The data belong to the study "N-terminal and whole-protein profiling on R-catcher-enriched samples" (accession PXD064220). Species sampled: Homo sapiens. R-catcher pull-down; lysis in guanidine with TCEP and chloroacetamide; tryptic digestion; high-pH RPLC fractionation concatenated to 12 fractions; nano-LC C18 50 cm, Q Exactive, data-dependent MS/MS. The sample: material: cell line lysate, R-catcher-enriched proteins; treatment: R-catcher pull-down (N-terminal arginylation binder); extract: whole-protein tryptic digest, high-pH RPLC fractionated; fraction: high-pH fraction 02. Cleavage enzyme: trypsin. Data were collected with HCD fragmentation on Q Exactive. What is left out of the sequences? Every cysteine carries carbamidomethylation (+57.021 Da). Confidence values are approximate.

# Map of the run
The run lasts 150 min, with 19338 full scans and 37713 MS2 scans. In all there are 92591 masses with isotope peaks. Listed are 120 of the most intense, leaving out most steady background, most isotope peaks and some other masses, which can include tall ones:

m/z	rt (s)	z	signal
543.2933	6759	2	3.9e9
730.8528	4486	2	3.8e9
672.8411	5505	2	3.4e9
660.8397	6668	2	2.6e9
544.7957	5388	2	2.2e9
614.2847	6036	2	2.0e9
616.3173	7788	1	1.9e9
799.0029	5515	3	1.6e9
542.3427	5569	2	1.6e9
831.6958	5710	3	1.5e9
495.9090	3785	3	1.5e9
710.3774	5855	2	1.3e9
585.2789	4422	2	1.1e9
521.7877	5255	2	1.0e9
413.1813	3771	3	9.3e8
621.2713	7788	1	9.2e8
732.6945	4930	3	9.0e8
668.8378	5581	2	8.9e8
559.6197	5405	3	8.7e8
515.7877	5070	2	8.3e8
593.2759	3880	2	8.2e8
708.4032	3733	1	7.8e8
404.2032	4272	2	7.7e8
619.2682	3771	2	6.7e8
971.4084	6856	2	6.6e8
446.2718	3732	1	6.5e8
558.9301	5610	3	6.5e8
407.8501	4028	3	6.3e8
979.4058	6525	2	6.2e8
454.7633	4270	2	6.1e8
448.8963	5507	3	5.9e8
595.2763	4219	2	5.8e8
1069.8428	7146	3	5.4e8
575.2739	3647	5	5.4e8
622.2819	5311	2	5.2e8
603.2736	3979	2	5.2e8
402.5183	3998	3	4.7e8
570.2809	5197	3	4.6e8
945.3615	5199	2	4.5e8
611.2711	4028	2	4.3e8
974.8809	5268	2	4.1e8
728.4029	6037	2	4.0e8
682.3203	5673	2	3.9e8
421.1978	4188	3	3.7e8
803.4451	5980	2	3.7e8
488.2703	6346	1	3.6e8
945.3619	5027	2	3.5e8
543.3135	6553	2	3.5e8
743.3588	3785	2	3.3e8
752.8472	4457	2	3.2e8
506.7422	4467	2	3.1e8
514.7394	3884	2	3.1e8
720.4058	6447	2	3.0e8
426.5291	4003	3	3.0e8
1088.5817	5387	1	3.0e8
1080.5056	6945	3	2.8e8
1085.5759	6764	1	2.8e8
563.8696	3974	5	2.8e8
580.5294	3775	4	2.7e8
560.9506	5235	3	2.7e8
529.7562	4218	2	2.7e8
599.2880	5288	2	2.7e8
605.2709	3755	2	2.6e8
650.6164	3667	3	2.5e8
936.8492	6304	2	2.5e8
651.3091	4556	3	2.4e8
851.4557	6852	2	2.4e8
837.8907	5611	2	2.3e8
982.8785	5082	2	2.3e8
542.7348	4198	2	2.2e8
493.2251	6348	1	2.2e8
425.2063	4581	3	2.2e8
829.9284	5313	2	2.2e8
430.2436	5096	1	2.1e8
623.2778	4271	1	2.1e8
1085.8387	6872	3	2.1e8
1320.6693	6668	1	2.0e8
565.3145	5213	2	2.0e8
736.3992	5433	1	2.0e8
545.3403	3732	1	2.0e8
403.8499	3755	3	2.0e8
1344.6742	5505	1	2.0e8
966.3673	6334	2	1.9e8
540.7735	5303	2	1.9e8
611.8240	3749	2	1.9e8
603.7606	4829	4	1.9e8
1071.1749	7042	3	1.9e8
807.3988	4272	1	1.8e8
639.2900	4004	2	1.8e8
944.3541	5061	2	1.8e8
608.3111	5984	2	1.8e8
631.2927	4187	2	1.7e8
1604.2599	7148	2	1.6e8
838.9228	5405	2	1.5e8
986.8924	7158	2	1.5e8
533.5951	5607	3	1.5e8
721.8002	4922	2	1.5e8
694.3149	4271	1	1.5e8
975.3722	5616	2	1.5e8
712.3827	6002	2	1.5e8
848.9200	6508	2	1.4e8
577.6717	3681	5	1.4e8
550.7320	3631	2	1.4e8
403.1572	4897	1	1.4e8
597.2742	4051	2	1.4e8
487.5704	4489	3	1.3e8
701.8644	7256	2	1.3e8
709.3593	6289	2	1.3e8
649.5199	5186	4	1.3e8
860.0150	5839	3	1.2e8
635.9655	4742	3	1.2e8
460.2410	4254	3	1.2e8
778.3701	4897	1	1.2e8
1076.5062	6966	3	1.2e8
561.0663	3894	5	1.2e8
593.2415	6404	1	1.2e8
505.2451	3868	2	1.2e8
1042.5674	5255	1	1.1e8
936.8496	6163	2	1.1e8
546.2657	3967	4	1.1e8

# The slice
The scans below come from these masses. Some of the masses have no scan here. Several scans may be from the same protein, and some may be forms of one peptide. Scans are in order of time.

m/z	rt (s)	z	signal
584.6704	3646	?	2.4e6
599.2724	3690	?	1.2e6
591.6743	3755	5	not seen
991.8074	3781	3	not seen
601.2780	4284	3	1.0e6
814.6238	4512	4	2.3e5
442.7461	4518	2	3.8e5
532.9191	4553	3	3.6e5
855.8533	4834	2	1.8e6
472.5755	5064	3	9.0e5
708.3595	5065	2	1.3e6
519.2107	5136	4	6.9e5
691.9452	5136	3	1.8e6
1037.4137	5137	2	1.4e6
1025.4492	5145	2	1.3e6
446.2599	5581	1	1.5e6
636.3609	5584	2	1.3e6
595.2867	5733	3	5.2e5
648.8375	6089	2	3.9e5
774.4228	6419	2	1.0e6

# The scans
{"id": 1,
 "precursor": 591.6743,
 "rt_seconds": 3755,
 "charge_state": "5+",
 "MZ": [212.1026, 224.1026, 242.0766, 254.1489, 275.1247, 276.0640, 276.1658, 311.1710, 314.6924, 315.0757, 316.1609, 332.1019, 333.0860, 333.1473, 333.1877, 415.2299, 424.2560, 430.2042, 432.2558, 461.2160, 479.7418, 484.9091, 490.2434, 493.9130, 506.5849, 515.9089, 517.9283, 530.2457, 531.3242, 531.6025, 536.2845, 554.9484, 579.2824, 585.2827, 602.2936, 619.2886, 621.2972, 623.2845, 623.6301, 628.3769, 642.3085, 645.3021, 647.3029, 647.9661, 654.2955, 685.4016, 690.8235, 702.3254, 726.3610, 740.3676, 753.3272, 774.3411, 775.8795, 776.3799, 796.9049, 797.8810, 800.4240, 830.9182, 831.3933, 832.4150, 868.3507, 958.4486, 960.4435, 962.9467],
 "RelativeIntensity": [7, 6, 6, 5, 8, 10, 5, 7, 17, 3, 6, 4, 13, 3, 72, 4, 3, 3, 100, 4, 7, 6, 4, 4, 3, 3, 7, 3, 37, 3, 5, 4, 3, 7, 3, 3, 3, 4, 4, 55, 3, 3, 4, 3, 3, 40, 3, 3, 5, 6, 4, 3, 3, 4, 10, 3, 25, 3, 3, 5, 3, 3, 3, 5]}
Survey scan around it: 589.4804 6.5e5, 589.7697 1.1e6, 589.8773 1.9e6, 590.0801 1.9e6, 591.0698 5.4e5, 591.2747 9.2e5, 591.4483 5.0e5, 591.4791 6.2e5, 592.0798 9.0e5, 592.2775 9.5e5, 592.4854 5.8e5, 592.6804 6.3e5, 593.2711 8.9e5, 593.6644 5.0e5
Best match: CDSHDDPALGLVSGQCRCKEHVVGTR via the M+1 peak
Assignment confidence: low
From: Laminin subunit beta-2 (LAMB2, P55268), if the peptide is right
Interpreted peaks: 276.0640: b2 | 276.1658: y2 | 316.1609: y3-NH3 | 333.1877: y3 | 415.2299: y4-NH3 | 432.2558: y4 | 531.3242: y5

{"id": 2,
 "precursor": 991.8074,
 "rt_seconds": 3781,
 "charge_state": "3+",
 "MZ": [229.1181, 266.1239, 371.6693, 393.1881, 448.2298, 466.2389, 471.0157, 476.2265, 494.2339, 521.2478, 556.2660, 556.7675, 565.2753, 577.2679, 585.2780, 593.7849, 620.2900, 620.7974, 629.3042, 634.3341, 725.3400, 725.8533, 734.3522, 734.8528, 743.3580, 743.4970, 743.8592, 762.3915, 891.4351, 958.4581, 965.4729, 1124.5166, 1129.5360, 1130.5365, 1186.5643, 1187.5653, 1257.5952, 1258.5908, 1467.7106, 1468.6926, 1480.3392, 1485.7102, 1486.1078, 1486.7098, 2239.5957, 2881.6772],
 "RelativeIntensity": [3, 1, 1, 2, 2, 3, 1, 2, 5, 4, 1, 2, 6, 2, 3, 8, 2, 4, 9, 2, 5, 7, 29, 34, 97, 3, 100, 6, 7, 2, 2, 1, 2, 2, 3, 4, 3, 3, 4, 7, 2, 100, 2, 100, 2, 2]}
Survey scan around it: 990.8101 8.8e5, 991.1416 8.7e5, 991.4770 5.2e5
Best match: WVTFPQVDGQWEELSGLDEEQHSVR via the M+2 peak
Assignment confidence: low
Interpreted peaks: 556.7675: y9++ | 585.2780: y10++ | 620.2900: y11-NH3++ | 620.7974: y11-NH3++ iso1

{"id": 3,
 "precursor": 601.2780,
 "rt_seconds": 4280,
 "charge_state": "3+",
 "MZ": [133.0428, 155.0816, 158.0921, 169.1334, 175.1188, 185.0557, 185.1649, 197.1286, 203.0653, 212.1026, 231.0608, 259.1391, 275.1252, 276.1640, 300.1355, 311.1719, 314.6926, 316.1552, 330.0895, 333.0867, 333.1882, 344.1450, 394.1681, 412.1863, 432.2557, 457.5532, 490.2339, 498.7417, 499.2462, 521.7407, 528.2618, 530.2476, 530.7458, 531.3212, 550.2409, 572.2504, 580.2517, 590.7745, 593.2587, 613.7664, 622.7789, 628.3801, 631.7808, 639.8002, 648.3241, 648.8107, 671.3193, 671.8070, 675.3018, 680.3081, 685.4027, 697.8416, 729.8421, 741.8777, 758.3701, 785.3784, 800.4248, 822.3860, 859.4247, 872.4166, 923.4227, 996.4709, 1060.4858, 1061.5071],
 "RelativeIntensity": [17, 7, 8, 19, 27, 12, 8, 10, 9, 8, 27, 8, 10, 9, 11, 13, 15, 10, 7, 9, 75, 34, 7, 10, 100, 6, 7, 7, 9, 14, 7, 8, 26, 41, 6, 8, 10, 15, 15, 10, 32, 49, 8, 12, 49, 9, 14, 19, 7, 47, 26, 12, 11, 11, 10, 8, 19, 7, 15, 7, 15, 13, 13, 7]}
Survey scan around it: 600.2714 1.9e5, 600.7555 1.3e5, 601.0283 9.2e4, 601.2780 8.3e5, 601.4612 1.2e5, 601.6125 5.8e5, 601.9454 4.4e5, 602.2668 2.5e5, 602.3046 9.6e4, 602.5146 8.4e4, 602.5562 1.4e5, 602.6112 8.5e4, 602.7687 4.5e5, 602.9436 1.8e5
Best match: DDIVPW(+15.99)HTSM(+15.99)QVADR
Assignment confidence: moderate
From: Palmitoyl-protein thioesterase ABHD10, mitochondrial (ABHD10, Q9NUJ1), if the peptide is right
Interpreted peaks: 158.0921: y1-NH3 | 175.1188: y1 | 203.0653: a2 | 231.0608: b2 | 344.1450: b3 | 521.7407: y9-H2O++ | 530.7458: y9++ | 622.7789: y10-H2O++ | 631.7808: y10++ | 680.3081: y11++ | 697.8416: y12-CH4SO++ | 729.8421: y12++ | 859.4247: y8-CH4SO | 923.4227: y8 | 1060.4858: y9

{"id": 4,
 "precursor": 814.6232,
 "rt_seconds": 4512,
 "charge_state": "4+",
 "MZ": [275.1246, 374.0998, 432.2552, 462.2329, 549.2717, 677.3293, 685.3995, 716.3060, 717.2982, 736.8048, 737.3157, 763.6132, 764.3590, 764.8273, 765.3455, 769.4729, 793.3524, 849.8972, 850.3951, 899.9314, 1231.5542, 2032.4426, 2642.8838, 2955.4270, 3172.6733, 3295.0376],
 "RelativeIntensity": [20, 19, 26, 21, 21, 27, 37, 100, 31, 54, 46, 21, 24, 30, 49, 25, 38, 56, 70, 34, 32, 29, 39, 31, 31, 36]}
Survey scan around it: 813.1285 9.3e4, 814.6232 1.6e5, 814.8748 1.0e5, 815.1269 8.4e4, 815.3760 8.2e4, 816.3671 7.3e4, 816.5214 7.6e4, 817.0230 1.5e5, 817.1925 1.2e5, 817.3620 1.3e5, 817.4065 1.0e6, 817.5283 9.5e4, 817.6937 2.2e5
Best match: SSTHPQHNPNENEILVADTYDQSQSPM(+15.99)AK via the M+1 peak
Assignment confidence: high
From: DNA endonuclease RBBP8 (RBBP8, Q99708)
Interpreted peaks: 462.2329: y4 | 549.2717: y5 | 677.3293: y6 | 736.8048: b13++ | 764.3590: y7 | 793.3524: b14++ | 849.8972: b15++ | 850.3951: b15++ iso1 | 1231.5542: y22-H2O++

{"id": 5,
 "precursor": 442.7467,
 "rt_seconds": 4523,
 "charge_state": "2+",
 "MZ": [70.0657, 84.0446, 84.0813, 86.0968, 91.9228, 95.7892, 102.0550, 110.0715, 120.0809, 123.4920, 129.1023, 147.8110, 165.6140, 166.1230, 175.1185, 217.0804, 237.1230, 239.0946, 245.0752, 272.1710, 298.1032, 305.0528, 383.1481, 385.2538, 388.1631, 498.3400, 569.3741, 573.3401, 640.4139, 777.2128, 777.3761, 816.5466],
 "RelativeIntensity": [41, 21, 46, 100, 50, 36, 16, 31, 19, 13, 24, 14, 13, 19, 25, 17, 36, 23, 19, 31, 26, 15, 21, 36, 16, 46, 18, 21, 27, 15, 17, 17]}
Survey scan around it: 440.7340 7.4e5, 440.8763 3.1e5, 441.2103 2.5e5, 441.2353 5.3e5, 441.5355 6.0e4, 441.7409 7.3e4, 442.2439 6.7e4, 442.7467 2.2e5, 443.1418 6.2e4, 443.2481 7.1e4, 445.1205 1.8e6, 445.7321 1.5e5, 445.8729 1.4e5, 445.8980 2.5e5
Best match: EDAALLPR
Assignment confidence: very high
From: Killer cell lectin-like receptor subfamily G member 2 (KLRG2, A4D1S0)
Interpreted peaks: 70.0657: immonium P | 84.0446: immonium E-H2O | 86.0968: immonium L/I | 102.0550: a1 | 175.1185: y1 | 217.0804: a2 | 245.0752: b2 | 272.1710: y2 | 298.1032: b3-H2O | 385.2538: y3 | 498.3400: y4 | 569.3741: y5 | 640.4139: y6

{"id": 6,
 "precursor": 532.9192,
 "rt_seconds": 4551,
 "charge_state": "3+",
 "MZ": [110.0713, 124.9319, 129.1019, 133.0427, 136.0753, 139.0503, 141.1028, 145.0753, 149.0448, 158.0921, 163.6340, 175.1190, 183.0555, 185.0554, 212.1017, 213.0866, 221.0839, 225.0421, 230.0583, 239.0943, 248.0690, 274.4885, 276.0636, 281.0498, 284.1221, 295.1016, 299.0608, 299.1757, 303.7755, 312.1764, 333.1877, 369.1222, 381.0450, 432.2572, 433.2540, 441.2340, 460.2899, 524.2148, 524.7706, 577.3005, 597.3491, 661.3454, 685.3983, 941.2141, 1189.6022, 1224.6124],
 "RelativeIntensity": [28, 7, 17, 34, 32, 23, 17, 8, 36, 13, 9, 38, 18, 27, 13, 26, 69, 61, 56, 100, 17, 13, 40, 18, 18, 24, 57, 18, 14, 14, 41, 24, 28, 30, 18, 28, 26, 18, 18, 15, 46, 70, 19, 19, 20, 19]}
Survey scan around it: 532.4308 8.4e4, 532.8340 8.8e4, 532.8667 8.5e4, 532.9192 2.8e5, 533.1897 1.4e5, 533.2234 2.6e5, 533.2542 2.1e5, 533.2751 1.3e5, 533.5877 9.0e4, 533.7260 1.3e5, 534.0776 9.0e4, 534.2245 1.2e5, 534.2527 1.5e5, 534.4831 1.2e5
Best match: CDPADQDVVHTALR
Assignment confidence: high
From: Mitochondrial coenzyme A diphosphatase NUDT8 (NUDT8, Q8WV74)
Interpreted peaks: 110.0713: immonium H | 133.0427: a1 | 158.0921: y1-NH3 | 175.1190: y1 | 248.0690: a2 | 276.0636: b2 | 284.1221: int. DPA | 299.1757: y5++ | 441.2340: y12+++ | 460.2899: y4 | 577.3005: y10++ | 597.3491: y5 | 661.3454: y12++ | 1224.6124: y11

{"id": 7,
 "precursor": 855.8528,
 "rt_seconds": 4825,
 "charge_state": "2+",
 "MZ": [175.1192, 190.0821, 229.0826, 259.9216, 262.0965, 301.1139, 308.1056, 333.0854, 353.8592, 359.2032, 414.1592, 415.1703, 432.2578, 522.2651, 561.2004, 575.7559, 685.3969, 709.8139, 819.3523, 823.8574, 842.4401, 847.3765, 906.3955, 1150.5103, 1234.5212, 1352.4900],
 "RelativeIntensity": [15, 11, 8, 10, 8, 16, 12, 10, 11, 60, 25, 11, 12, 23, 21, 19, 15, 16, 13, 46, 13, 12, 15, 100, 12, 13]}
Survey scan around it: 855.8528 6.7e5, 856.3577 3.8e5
Best match: (+42.01)-ADGQM(+15.99)PFSCHYPSR
Assignment confidence: very high
From: Heat shock protein beta-8 (HSPB8, Q9UJY1)
Interpreted peaks: 175.1192: y1 | 229.0826: b2 | 301.1139: int. DGQ | 359.2032: y3 | 414.1592: b4 | 522.2651: y4 | 561.2004: b5 | 575.7559: y9++ | 819.3523: y6 | 823.8574: precursor-CH4SO++ | 906.3955: y7 | 1150.5103: y9 | 1352.4900: b11

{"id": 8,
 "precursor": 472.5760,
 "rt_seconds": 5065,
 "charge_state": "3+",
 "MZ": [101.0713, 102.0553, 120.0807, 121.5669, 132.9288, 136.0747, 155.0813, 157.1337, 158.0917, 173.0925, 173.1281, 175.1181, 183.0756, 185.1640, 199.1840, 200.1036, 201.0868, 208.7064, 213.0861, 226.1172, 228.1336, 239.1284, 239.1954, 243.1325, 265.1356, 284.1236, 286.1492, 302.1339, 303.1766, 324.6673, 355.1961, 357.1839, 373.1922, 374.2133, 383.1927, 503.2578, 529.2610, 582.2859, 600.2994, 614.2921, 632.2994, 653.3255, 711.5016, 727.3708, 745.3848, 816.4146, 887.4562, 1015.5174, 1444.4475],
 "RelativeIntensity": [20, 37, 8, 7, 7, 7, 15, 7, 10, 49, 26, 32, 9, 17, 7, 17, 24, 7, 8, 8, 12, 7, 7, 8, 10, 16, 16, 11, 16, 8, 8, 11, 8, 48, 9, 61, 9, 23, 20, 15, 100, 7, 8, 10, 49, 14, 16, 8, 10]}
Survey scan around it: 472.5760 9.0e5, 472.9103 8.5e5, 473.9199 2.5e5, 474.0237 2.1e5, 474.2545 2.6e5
Best match: AETVQAALEEAQR
Assignment confidence: very high
From: Laminin subunit beta-2 (LAMB2, P55268)
Interpreted peaks: 101.0713: immonium Q | 102.0553: immonium E | 158.0917: y1-NH3 | 173.0925: a2 | 175.1181: y1 | 183.0756: b2-H2O | 200.1036: int. QA | 201.0868: b2 | 228.1336: int. VQ | 243.1325: int. LE | 284.1236: b3-H2O | 286.1492: y2-NH3 | 302.1339: b3 | 303.1766: y2 | 357.1839: y3-NH3 | 373.1922: y6++ | 374.2133: y3 | 383.1927: b4-H2O | 503.2578: y4 | 529.2610: b5 | 582.2859: b6-H2O | 600.2994: b6 | 614.2921: y5-H2O | 632.2994: y5 | 653.3255: b7-H2O | 727.3708: y6-H2O | 745.3848: y6 | 816.4146: y7 | 887.4562: y8 | 1015.5174: y9

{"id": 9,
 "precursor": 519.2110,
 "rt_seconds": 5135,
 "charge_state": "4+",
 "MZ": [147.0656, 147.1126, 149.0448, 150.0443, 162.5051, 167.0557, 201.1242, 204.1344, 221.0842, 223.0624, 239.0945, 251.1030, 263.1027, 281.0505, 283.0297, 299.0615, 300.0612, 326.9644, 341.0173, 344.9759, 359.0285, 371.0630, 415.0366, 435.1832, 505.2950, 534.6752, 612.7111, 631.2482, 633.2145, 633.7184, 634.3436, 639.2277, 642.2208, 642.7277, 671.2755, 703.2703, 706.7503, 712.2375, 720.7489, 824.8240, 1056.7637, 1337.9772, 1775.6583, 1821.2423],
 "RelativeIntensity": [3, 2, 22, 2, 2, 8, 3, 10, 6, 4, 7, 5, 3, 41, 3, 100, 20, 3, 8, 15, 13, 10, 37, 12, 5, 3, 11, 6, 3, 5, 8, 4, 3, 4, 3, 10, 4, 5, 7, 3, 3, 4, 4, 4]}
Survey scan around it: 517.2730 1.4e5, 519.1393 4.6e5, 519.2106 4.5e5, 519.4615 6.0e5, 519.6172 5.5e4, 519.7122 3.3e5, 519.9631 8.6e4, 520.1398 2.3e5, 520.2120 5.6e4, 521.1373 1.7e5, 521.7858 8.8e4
Best match: FDYSGVGSSDGNSEESTLGK + a calcium ion in place of two protons (+37.947 Da) (site open)
Assignment confidence: low
From: Palmitoyl-protein thioesterase ABHD10, mitochondrial (ABHD10, Q9NUJ1), if the peptide is right
Interpreted peaks: 147.1126: y1 | 201.1242: y4-NH3++ | 204.1344: y2 | 263.1027: b2 | 505.2950: y5 | 631.2482: y12++ | 634.3436: y6 | 703.2703: y14++ | 824.8240: y17++

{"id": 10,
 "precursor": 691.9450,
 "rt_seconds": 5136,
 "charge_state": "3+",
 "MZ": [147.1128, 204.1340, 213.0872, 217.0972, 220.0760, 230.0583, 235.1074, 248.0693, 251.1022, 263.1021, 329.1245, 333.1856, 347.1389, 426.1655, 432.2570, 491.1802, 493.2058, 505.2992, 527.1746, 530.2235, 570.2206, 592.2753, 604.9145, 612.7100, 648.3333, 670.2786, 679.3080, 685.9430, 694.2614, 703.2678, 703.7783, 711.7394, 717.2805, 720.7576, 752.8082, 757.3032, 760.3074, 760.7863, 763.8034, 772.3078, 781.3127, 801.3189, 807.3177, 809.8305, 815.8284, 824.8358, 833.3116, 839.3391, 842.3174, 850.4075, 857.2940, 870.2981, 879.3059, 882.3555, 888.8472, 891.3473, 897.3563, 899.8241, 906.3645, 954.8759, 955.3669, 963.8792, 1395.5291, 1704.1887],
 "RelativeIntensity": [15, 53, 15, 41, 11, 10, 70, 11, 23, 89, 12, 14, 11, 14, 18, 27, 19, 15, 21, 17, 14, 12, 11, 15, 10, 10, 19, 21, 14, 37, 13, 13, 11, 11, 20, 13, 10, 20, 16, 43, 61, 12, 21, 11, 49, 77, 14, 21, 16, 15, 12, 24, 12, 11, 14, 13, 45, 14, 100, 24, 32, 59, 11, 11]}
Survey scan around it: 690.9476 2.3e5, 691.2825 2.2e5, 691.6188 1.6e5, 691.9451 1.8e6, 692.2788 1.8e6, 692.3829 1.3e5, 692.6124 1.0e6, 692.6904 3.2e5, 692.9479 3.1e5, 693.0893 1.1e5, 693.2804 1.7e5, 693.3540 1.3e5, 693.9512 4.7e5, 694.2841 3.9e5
Best match: FDYSGVGSSDGNSEESTLGK + a calcium ion in place of two protons (+37.947 Da) (site open)
Assignment confidence: high
From: Palmitoyl-protein thioesterase ABHD10, mitochondrial (ABHD10, Q9NUJ1)
Interpreted peaks: 147.1128: y1 | 204.1340: y2 | 235.1074: a2 | 251.1022: int. YS | 263.1021: b2 | 426.1655: b3 | 505.2992: y5 | 570.2206: b5 | 685.9430: precursor-H2O+++ | 694.2614: y14-H2O++ | 703.2678: y14++ | 752.8082: y15++ | 772.3078: y16-H2O++ | 781.3127: y16++ | 815.8284: y17-H2O++ | 824.8358: y17++ | 850.4075: y8 | 882.3555: b9-H2O | 897.3563: y18-H2O++ | 906.3645: y18++ | 954.8759: y19-H2O++ | 955.3669: y19-NH3++ | 963.8792: y19++

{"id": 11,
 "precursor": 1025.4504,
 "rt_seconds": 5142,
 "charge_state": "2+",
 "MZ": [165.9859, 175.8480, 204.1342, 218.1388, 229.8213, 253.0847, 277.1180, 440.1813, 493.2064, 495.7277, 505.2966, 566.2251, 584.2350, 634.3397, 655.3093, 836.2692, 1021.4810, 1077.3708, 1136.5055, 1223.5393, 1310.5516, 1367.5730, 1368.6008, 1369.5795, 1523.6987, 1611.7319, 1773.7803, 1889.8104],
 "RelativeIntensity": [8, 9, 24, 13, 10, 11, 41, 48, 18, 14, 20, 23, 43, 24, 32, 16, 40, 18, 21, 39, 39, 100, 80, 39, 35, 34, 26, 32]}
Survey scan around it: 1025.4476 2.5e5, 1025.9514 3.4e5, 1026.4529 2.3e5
Best match: no peptide assigned

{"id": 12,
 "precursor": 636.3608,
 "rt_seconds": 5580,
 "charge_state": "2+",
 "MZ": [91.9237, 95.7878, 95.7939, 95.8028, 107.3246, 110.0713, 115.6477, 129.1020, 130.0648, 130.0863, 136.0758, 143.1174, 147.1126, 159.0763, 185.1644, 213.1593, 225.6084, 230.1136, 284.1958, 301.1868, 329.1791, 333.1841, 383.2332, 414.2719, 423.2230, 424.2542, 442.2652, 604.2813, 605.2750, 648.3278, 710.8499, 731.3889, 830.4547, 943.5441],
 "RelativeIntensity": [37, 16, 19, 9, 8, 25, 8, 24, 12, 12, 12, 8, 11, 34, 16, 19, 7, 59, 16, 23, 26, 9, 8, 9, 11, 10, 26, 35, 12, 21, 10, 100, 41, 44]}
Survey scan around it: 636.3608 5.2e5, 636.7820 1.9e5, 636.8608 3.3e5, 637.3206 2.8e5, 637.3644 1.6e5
Best match: SAAVLVPLCSVR
Assignment confidence: high
From: Mitochondrial coenzyme A diphosphatase NUDT8 (NUDT8, Q8WV74)
Interpreted peaks: 159.0763: b2 | 185.1644: int. VL-CO | 213.1593: int. VL | 230.1136: b3 | 284.1958: int. AVL | 301.1868: a4 | 329.1791: b4 | 414.2719: a5 | 424.2542: b5-H2O | 442.2652: b5 | 731.3889: y6 | 830.4547: y7 | 943.5441: y8

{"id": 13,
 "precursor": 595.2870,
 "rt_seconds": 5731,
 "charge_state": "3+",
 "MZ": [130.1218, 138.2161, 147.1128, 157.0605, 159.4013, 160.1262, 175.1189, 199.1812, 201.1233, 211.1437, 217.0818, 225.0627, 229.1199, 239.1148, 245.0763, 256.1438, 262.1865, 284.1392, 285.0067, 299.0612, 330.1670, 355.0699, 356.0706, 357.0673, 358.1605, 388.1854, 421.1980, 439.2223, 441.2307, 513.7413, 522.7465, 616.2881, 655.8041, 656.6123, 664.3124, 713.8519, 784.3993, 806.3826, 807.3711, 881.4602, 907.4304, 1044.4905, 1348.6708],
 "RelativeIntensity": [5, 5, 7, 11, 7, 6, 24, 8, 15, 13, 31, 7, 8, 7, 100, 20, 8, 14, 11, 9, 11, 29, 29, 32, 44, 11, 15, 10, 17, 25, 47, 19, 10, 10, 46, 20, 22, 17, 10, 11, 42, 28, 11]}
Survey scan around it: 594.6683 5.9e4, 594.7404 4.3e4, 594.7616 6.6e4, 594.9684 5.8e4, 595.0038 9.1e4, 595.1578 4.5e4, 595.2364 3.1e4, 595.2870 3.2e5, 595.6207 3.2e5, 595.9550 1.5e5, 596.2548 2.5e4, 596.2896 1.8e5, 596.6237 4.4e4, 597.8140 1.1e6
Best match: unknown

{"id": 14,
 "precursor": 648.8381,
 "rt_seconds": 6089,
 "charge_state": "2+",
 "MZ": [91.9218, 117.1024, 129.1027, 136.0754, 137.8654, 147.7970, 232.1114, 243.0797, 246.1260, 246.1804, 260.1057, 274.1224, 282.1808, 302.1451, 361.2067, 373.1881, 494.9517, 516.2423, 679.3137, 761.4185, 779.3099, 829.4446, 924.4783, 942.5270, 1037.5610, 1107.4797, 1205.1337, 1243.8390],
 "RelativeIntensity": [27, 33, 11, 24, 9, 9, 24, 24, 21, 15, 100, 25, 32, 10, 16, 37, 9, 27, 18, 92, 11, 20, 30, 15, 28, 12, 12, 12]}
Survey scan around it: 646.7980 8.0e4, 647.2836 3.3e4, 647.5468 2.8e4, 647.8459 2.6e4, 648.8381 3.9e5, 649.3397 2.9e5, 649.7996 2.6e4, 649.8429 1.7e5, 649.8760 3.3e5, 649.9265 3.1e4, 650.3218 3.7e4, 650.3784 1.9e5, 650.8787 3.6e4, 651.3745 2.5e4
Best match: VCLYPGFVDVK
Assignment confidence: very high
From: Alpha-ketoglutarate-dependent dioxygenase alkB homolog 3 (ALKBH3, Q96Q83)
Interpreted peaks: 129.1027: y1-H2O | 136.0754: immonium Y | 232.1114: a2 | 246.1260: int. CL-CO | 246.1804: y2 | 260.1057: b2 | 274.1224: int. CL | 361.2067: y3 | 373.1881: b3 | 516.2423: int. PGFVD | 761.4185: y7 | 924.4783: y8 | 1037.5610: y9

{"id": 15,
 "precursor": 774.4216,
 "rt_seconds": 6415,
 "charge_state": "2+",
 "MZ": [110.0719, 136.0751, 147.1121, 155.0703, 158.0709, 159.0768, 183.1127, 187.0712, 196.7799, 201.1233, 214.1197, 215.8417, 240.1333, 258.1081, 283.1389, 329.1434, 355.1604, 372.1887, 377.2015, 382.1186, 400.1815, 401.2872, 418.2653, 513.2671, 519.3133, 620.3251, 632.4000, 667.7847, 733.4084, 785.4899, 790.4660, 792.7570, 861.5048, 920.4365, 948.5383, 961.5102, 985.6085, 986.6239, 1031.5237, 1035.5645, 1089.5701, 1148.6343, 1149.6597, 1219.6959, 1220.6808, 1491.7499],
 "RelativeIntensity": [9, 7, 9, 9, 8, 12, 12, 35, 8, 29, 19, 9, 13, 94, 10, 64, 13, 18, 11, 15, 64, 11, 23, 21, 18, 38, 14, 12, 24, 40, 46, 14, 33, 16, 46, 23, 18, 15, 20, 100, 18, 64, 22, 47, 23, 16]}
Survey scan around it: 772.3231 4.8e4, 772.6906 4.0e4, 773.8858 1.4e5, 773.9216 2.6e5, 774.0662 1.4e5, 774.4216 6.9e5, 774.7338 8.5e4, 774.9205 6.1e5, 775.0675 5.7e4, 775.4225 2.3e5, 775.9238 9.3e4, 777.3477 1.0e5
Best match: DAAAALSSASALTGLTK
Assignment confidence: very high
From: Integrator complex subunit 1 (INTS1, Q8N201)
Interpreted peaks: 147.1121: y1 | 159.0768: a2 | 183.1127: int. LS-H2O | 187.0712: b2 | 201.1233: int. LS | 214.1197: int. AAA | 258.1081: b3 | 329.1434: b4 | 372.1887: a5 | 400.1815: b5 | 418.2653: y4 | 513.2671: b6 | 519.3133: y5 | 632.4000: y6 | 790.4660: y8 | 861.5048: y9 | 948.5383: y10 | 1035.5645: y11 | 1219.6959: y13

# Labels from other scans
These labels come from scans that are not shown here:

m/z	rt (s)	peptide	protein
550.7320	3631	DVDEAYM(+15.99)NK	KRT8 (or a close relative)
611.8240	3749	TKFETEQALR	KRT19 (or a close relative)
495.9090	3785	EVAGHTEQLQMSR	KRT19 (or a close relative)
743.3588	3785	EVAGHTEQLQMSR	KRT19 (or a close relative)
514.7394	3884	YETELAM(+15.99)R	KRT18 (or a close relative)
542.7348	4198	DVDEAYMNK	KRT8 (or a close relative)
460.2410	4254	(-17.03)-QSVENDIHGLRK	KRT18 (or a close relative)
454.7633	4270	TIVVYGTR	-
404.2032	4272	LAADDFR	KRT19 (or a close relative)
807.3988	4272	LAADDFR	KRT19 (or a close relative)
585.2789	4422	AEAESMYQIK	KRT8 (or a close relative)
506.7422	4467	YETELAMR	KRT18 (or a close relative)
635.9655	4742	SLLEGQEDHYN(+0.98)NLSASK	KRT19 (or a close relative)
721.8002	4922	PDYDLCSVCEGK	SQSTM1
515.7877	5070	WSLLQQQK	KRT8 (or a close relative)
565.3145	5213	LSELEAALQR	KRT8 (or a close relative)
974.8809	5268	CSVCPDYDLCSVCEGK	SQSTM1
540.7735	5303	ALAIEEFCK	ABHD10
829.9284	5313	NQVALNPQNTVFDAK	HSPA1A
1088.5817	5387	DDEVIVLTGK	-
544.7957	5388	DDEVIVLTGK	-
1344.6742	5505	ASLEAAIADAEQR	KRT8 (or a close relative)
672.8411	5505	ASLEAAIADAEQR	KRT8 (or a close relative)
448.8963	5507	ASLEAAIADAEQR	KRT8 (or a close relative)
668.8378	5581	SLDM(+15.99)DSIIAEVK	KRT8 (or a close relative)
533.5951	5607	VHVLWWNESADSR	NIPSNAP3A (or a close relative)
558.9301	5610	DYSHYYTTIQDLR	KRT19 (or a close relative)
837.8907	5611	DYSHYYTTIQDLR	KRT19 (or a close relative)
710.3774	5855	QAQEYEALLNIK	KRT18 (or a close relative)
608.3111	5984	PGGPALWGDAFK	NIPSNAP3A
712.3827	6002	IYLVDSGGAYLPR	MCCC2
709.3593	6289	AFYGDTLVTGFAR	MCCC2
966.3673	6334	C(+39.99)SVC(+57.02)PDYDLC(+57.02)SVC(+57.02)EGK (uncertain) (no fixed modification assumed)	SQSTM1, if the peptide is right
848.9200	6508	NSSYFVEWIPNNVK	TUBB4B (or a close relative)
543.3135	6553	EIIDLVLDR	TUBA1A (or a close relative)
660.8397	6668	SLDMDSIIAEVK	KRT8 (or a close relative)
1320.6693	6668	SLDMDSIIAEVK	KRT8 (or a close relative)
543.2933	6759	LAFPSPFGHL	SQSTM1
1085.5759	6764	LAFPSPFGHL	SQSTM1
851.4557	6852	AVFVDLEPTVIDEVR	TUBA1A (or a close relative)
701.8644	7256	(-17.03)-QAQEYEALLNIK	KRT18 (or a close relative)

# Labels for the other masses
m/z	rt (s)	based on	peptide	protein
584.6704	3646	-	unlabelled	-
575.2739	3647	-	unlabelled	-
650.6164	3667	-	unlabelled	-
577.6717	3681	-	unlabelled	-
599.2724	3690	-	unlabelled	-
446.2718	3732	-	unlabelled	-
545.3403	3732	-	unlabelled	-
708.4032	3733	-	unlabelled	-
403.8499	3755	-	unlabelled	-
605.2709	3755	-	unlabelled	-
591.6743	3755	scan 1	CDSHDDPALGLVSGQCRCKEHVVGTR via the M+1 peak (uncertain)	LAMB2, if the peptide is right
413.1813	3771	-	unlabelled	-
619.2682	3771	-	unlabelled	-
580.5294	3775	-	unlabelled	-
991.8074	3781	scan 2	WVTFPQVDGQWEELSGLDEEQHSVR via the M+2 peak (uncertain)	-
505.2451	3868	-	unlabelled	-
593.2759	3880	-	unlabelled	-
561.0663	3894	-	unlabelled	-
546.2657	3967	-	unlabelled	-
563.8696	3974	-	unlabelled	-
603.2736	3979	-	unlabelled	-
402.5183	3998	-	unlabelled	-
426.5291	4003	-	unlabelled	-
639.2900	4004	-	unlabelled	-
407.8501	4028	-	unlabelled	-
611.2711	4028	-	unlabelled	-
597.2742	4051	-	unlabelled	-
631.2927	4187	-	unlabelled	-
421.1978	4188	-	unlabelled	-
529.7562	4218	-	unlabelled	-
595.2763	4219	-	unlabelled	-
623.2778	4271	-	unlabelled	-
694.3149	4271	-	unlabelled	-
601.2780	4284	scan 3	DDIVPW(+15.99)HTSM(+15.99)QVADR (uncertain)	ABHD10, if the peptide is right
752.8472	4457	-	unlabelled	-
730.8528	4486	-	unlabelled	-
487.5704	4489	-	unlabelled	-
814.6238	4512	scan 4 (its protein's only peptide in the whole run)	SSTHPQHNPNENEILVADTYDQSQSPM(+15.99)AK via the M+1 peak	RBBP8 (rests on one peptide)
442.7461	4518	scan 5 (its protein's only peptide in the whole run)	EDAALLPR	KLRG2 (rests on one peptide)
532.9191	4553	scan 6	CDPADQDVVHTALR	NUDT8
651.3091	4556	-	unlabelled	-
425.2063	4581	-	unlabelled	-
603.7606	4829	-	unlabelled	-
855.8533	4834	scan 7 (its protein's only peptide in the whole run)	(+42.01)-ADGQM(+15.99)PFSCHYPSR	HSPB8 (rests on one peptide)
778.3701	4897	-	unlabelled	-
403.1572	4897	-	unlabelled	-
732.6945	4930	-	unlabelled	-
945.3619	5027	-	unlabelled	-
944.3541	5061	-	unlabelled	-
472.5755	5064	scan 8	AETVQAALEEAQR	LAMB2
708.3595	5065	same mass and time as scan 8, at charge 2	AETVQAALEEAQR	LAMB2
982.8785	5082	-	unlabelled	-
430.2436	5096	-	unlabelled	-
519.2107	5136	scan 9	FDYSGVGSSDGNSEESTLGK plus a calcium ion in place of two protons (+37.947 Da), site not determined (only a guess)	ABHD10, if the peptide is right
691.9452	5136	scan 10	FDYSGVGSSDGNSEESTLGK with a calcium ion in place of two protons (+37.947 Da); the site is not settled	ABHD10
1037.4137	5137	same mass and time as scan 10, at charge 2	FDYSGVGSSDGNSEESTLGK and a calcium ion in place of two protons (+37.947 Da), position not fixed by the fragments	ABHD10
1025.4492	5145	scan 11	unlabelled	-
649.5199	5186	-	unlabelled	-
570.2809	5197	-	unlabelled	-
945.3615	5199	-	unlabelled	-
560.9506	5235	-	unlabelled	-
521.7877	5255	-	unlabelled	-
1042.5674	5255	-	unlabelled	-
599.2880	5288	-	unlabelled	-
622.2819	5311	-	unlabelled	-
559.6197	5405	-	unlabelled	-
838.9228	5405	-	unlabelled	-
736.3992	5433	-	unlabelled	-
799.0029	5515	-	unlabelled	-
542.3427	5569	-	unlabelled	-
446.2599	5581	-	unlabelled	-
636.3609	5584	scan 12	SAAVLVPLCSVR	NUDT8
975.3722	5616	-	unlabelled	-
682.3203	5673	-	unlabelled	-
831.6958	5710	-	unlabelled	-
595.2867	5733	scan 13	unlabelled	-
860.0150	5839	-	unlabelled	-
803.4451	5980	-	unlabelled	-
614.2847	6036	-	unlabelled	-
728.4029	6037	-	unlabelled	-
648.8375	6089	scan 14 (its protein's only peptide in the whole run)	VCLYPGFVDVK	ALKBH3 (rests on one peptide)
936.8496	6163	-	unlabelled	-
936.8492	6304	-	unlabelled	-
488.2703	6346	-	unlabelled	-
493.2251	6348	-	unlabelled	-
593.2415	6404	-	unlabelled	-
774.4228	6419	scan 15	DAAAALSSASALTGLTK	INTS1
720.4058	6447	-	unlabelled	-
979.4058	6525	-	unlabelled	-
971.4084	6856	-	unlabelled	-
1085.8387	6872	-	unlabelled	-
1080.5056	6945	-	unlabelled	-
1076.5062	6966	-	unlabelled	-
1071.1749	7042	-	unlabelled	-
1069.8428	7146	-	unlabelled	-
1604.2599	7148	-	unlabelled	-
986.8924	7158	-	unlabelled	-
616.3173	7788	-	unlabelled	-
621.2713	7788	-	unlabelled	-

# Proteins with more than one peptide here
- Scans 6 and 12: 2 peptides of Mitochondrial coenzyme A diphosphatase NUDT8 (NUDT8, Q8WV74). These scans cover residues 31-42 and 71-84 of its 236 residues.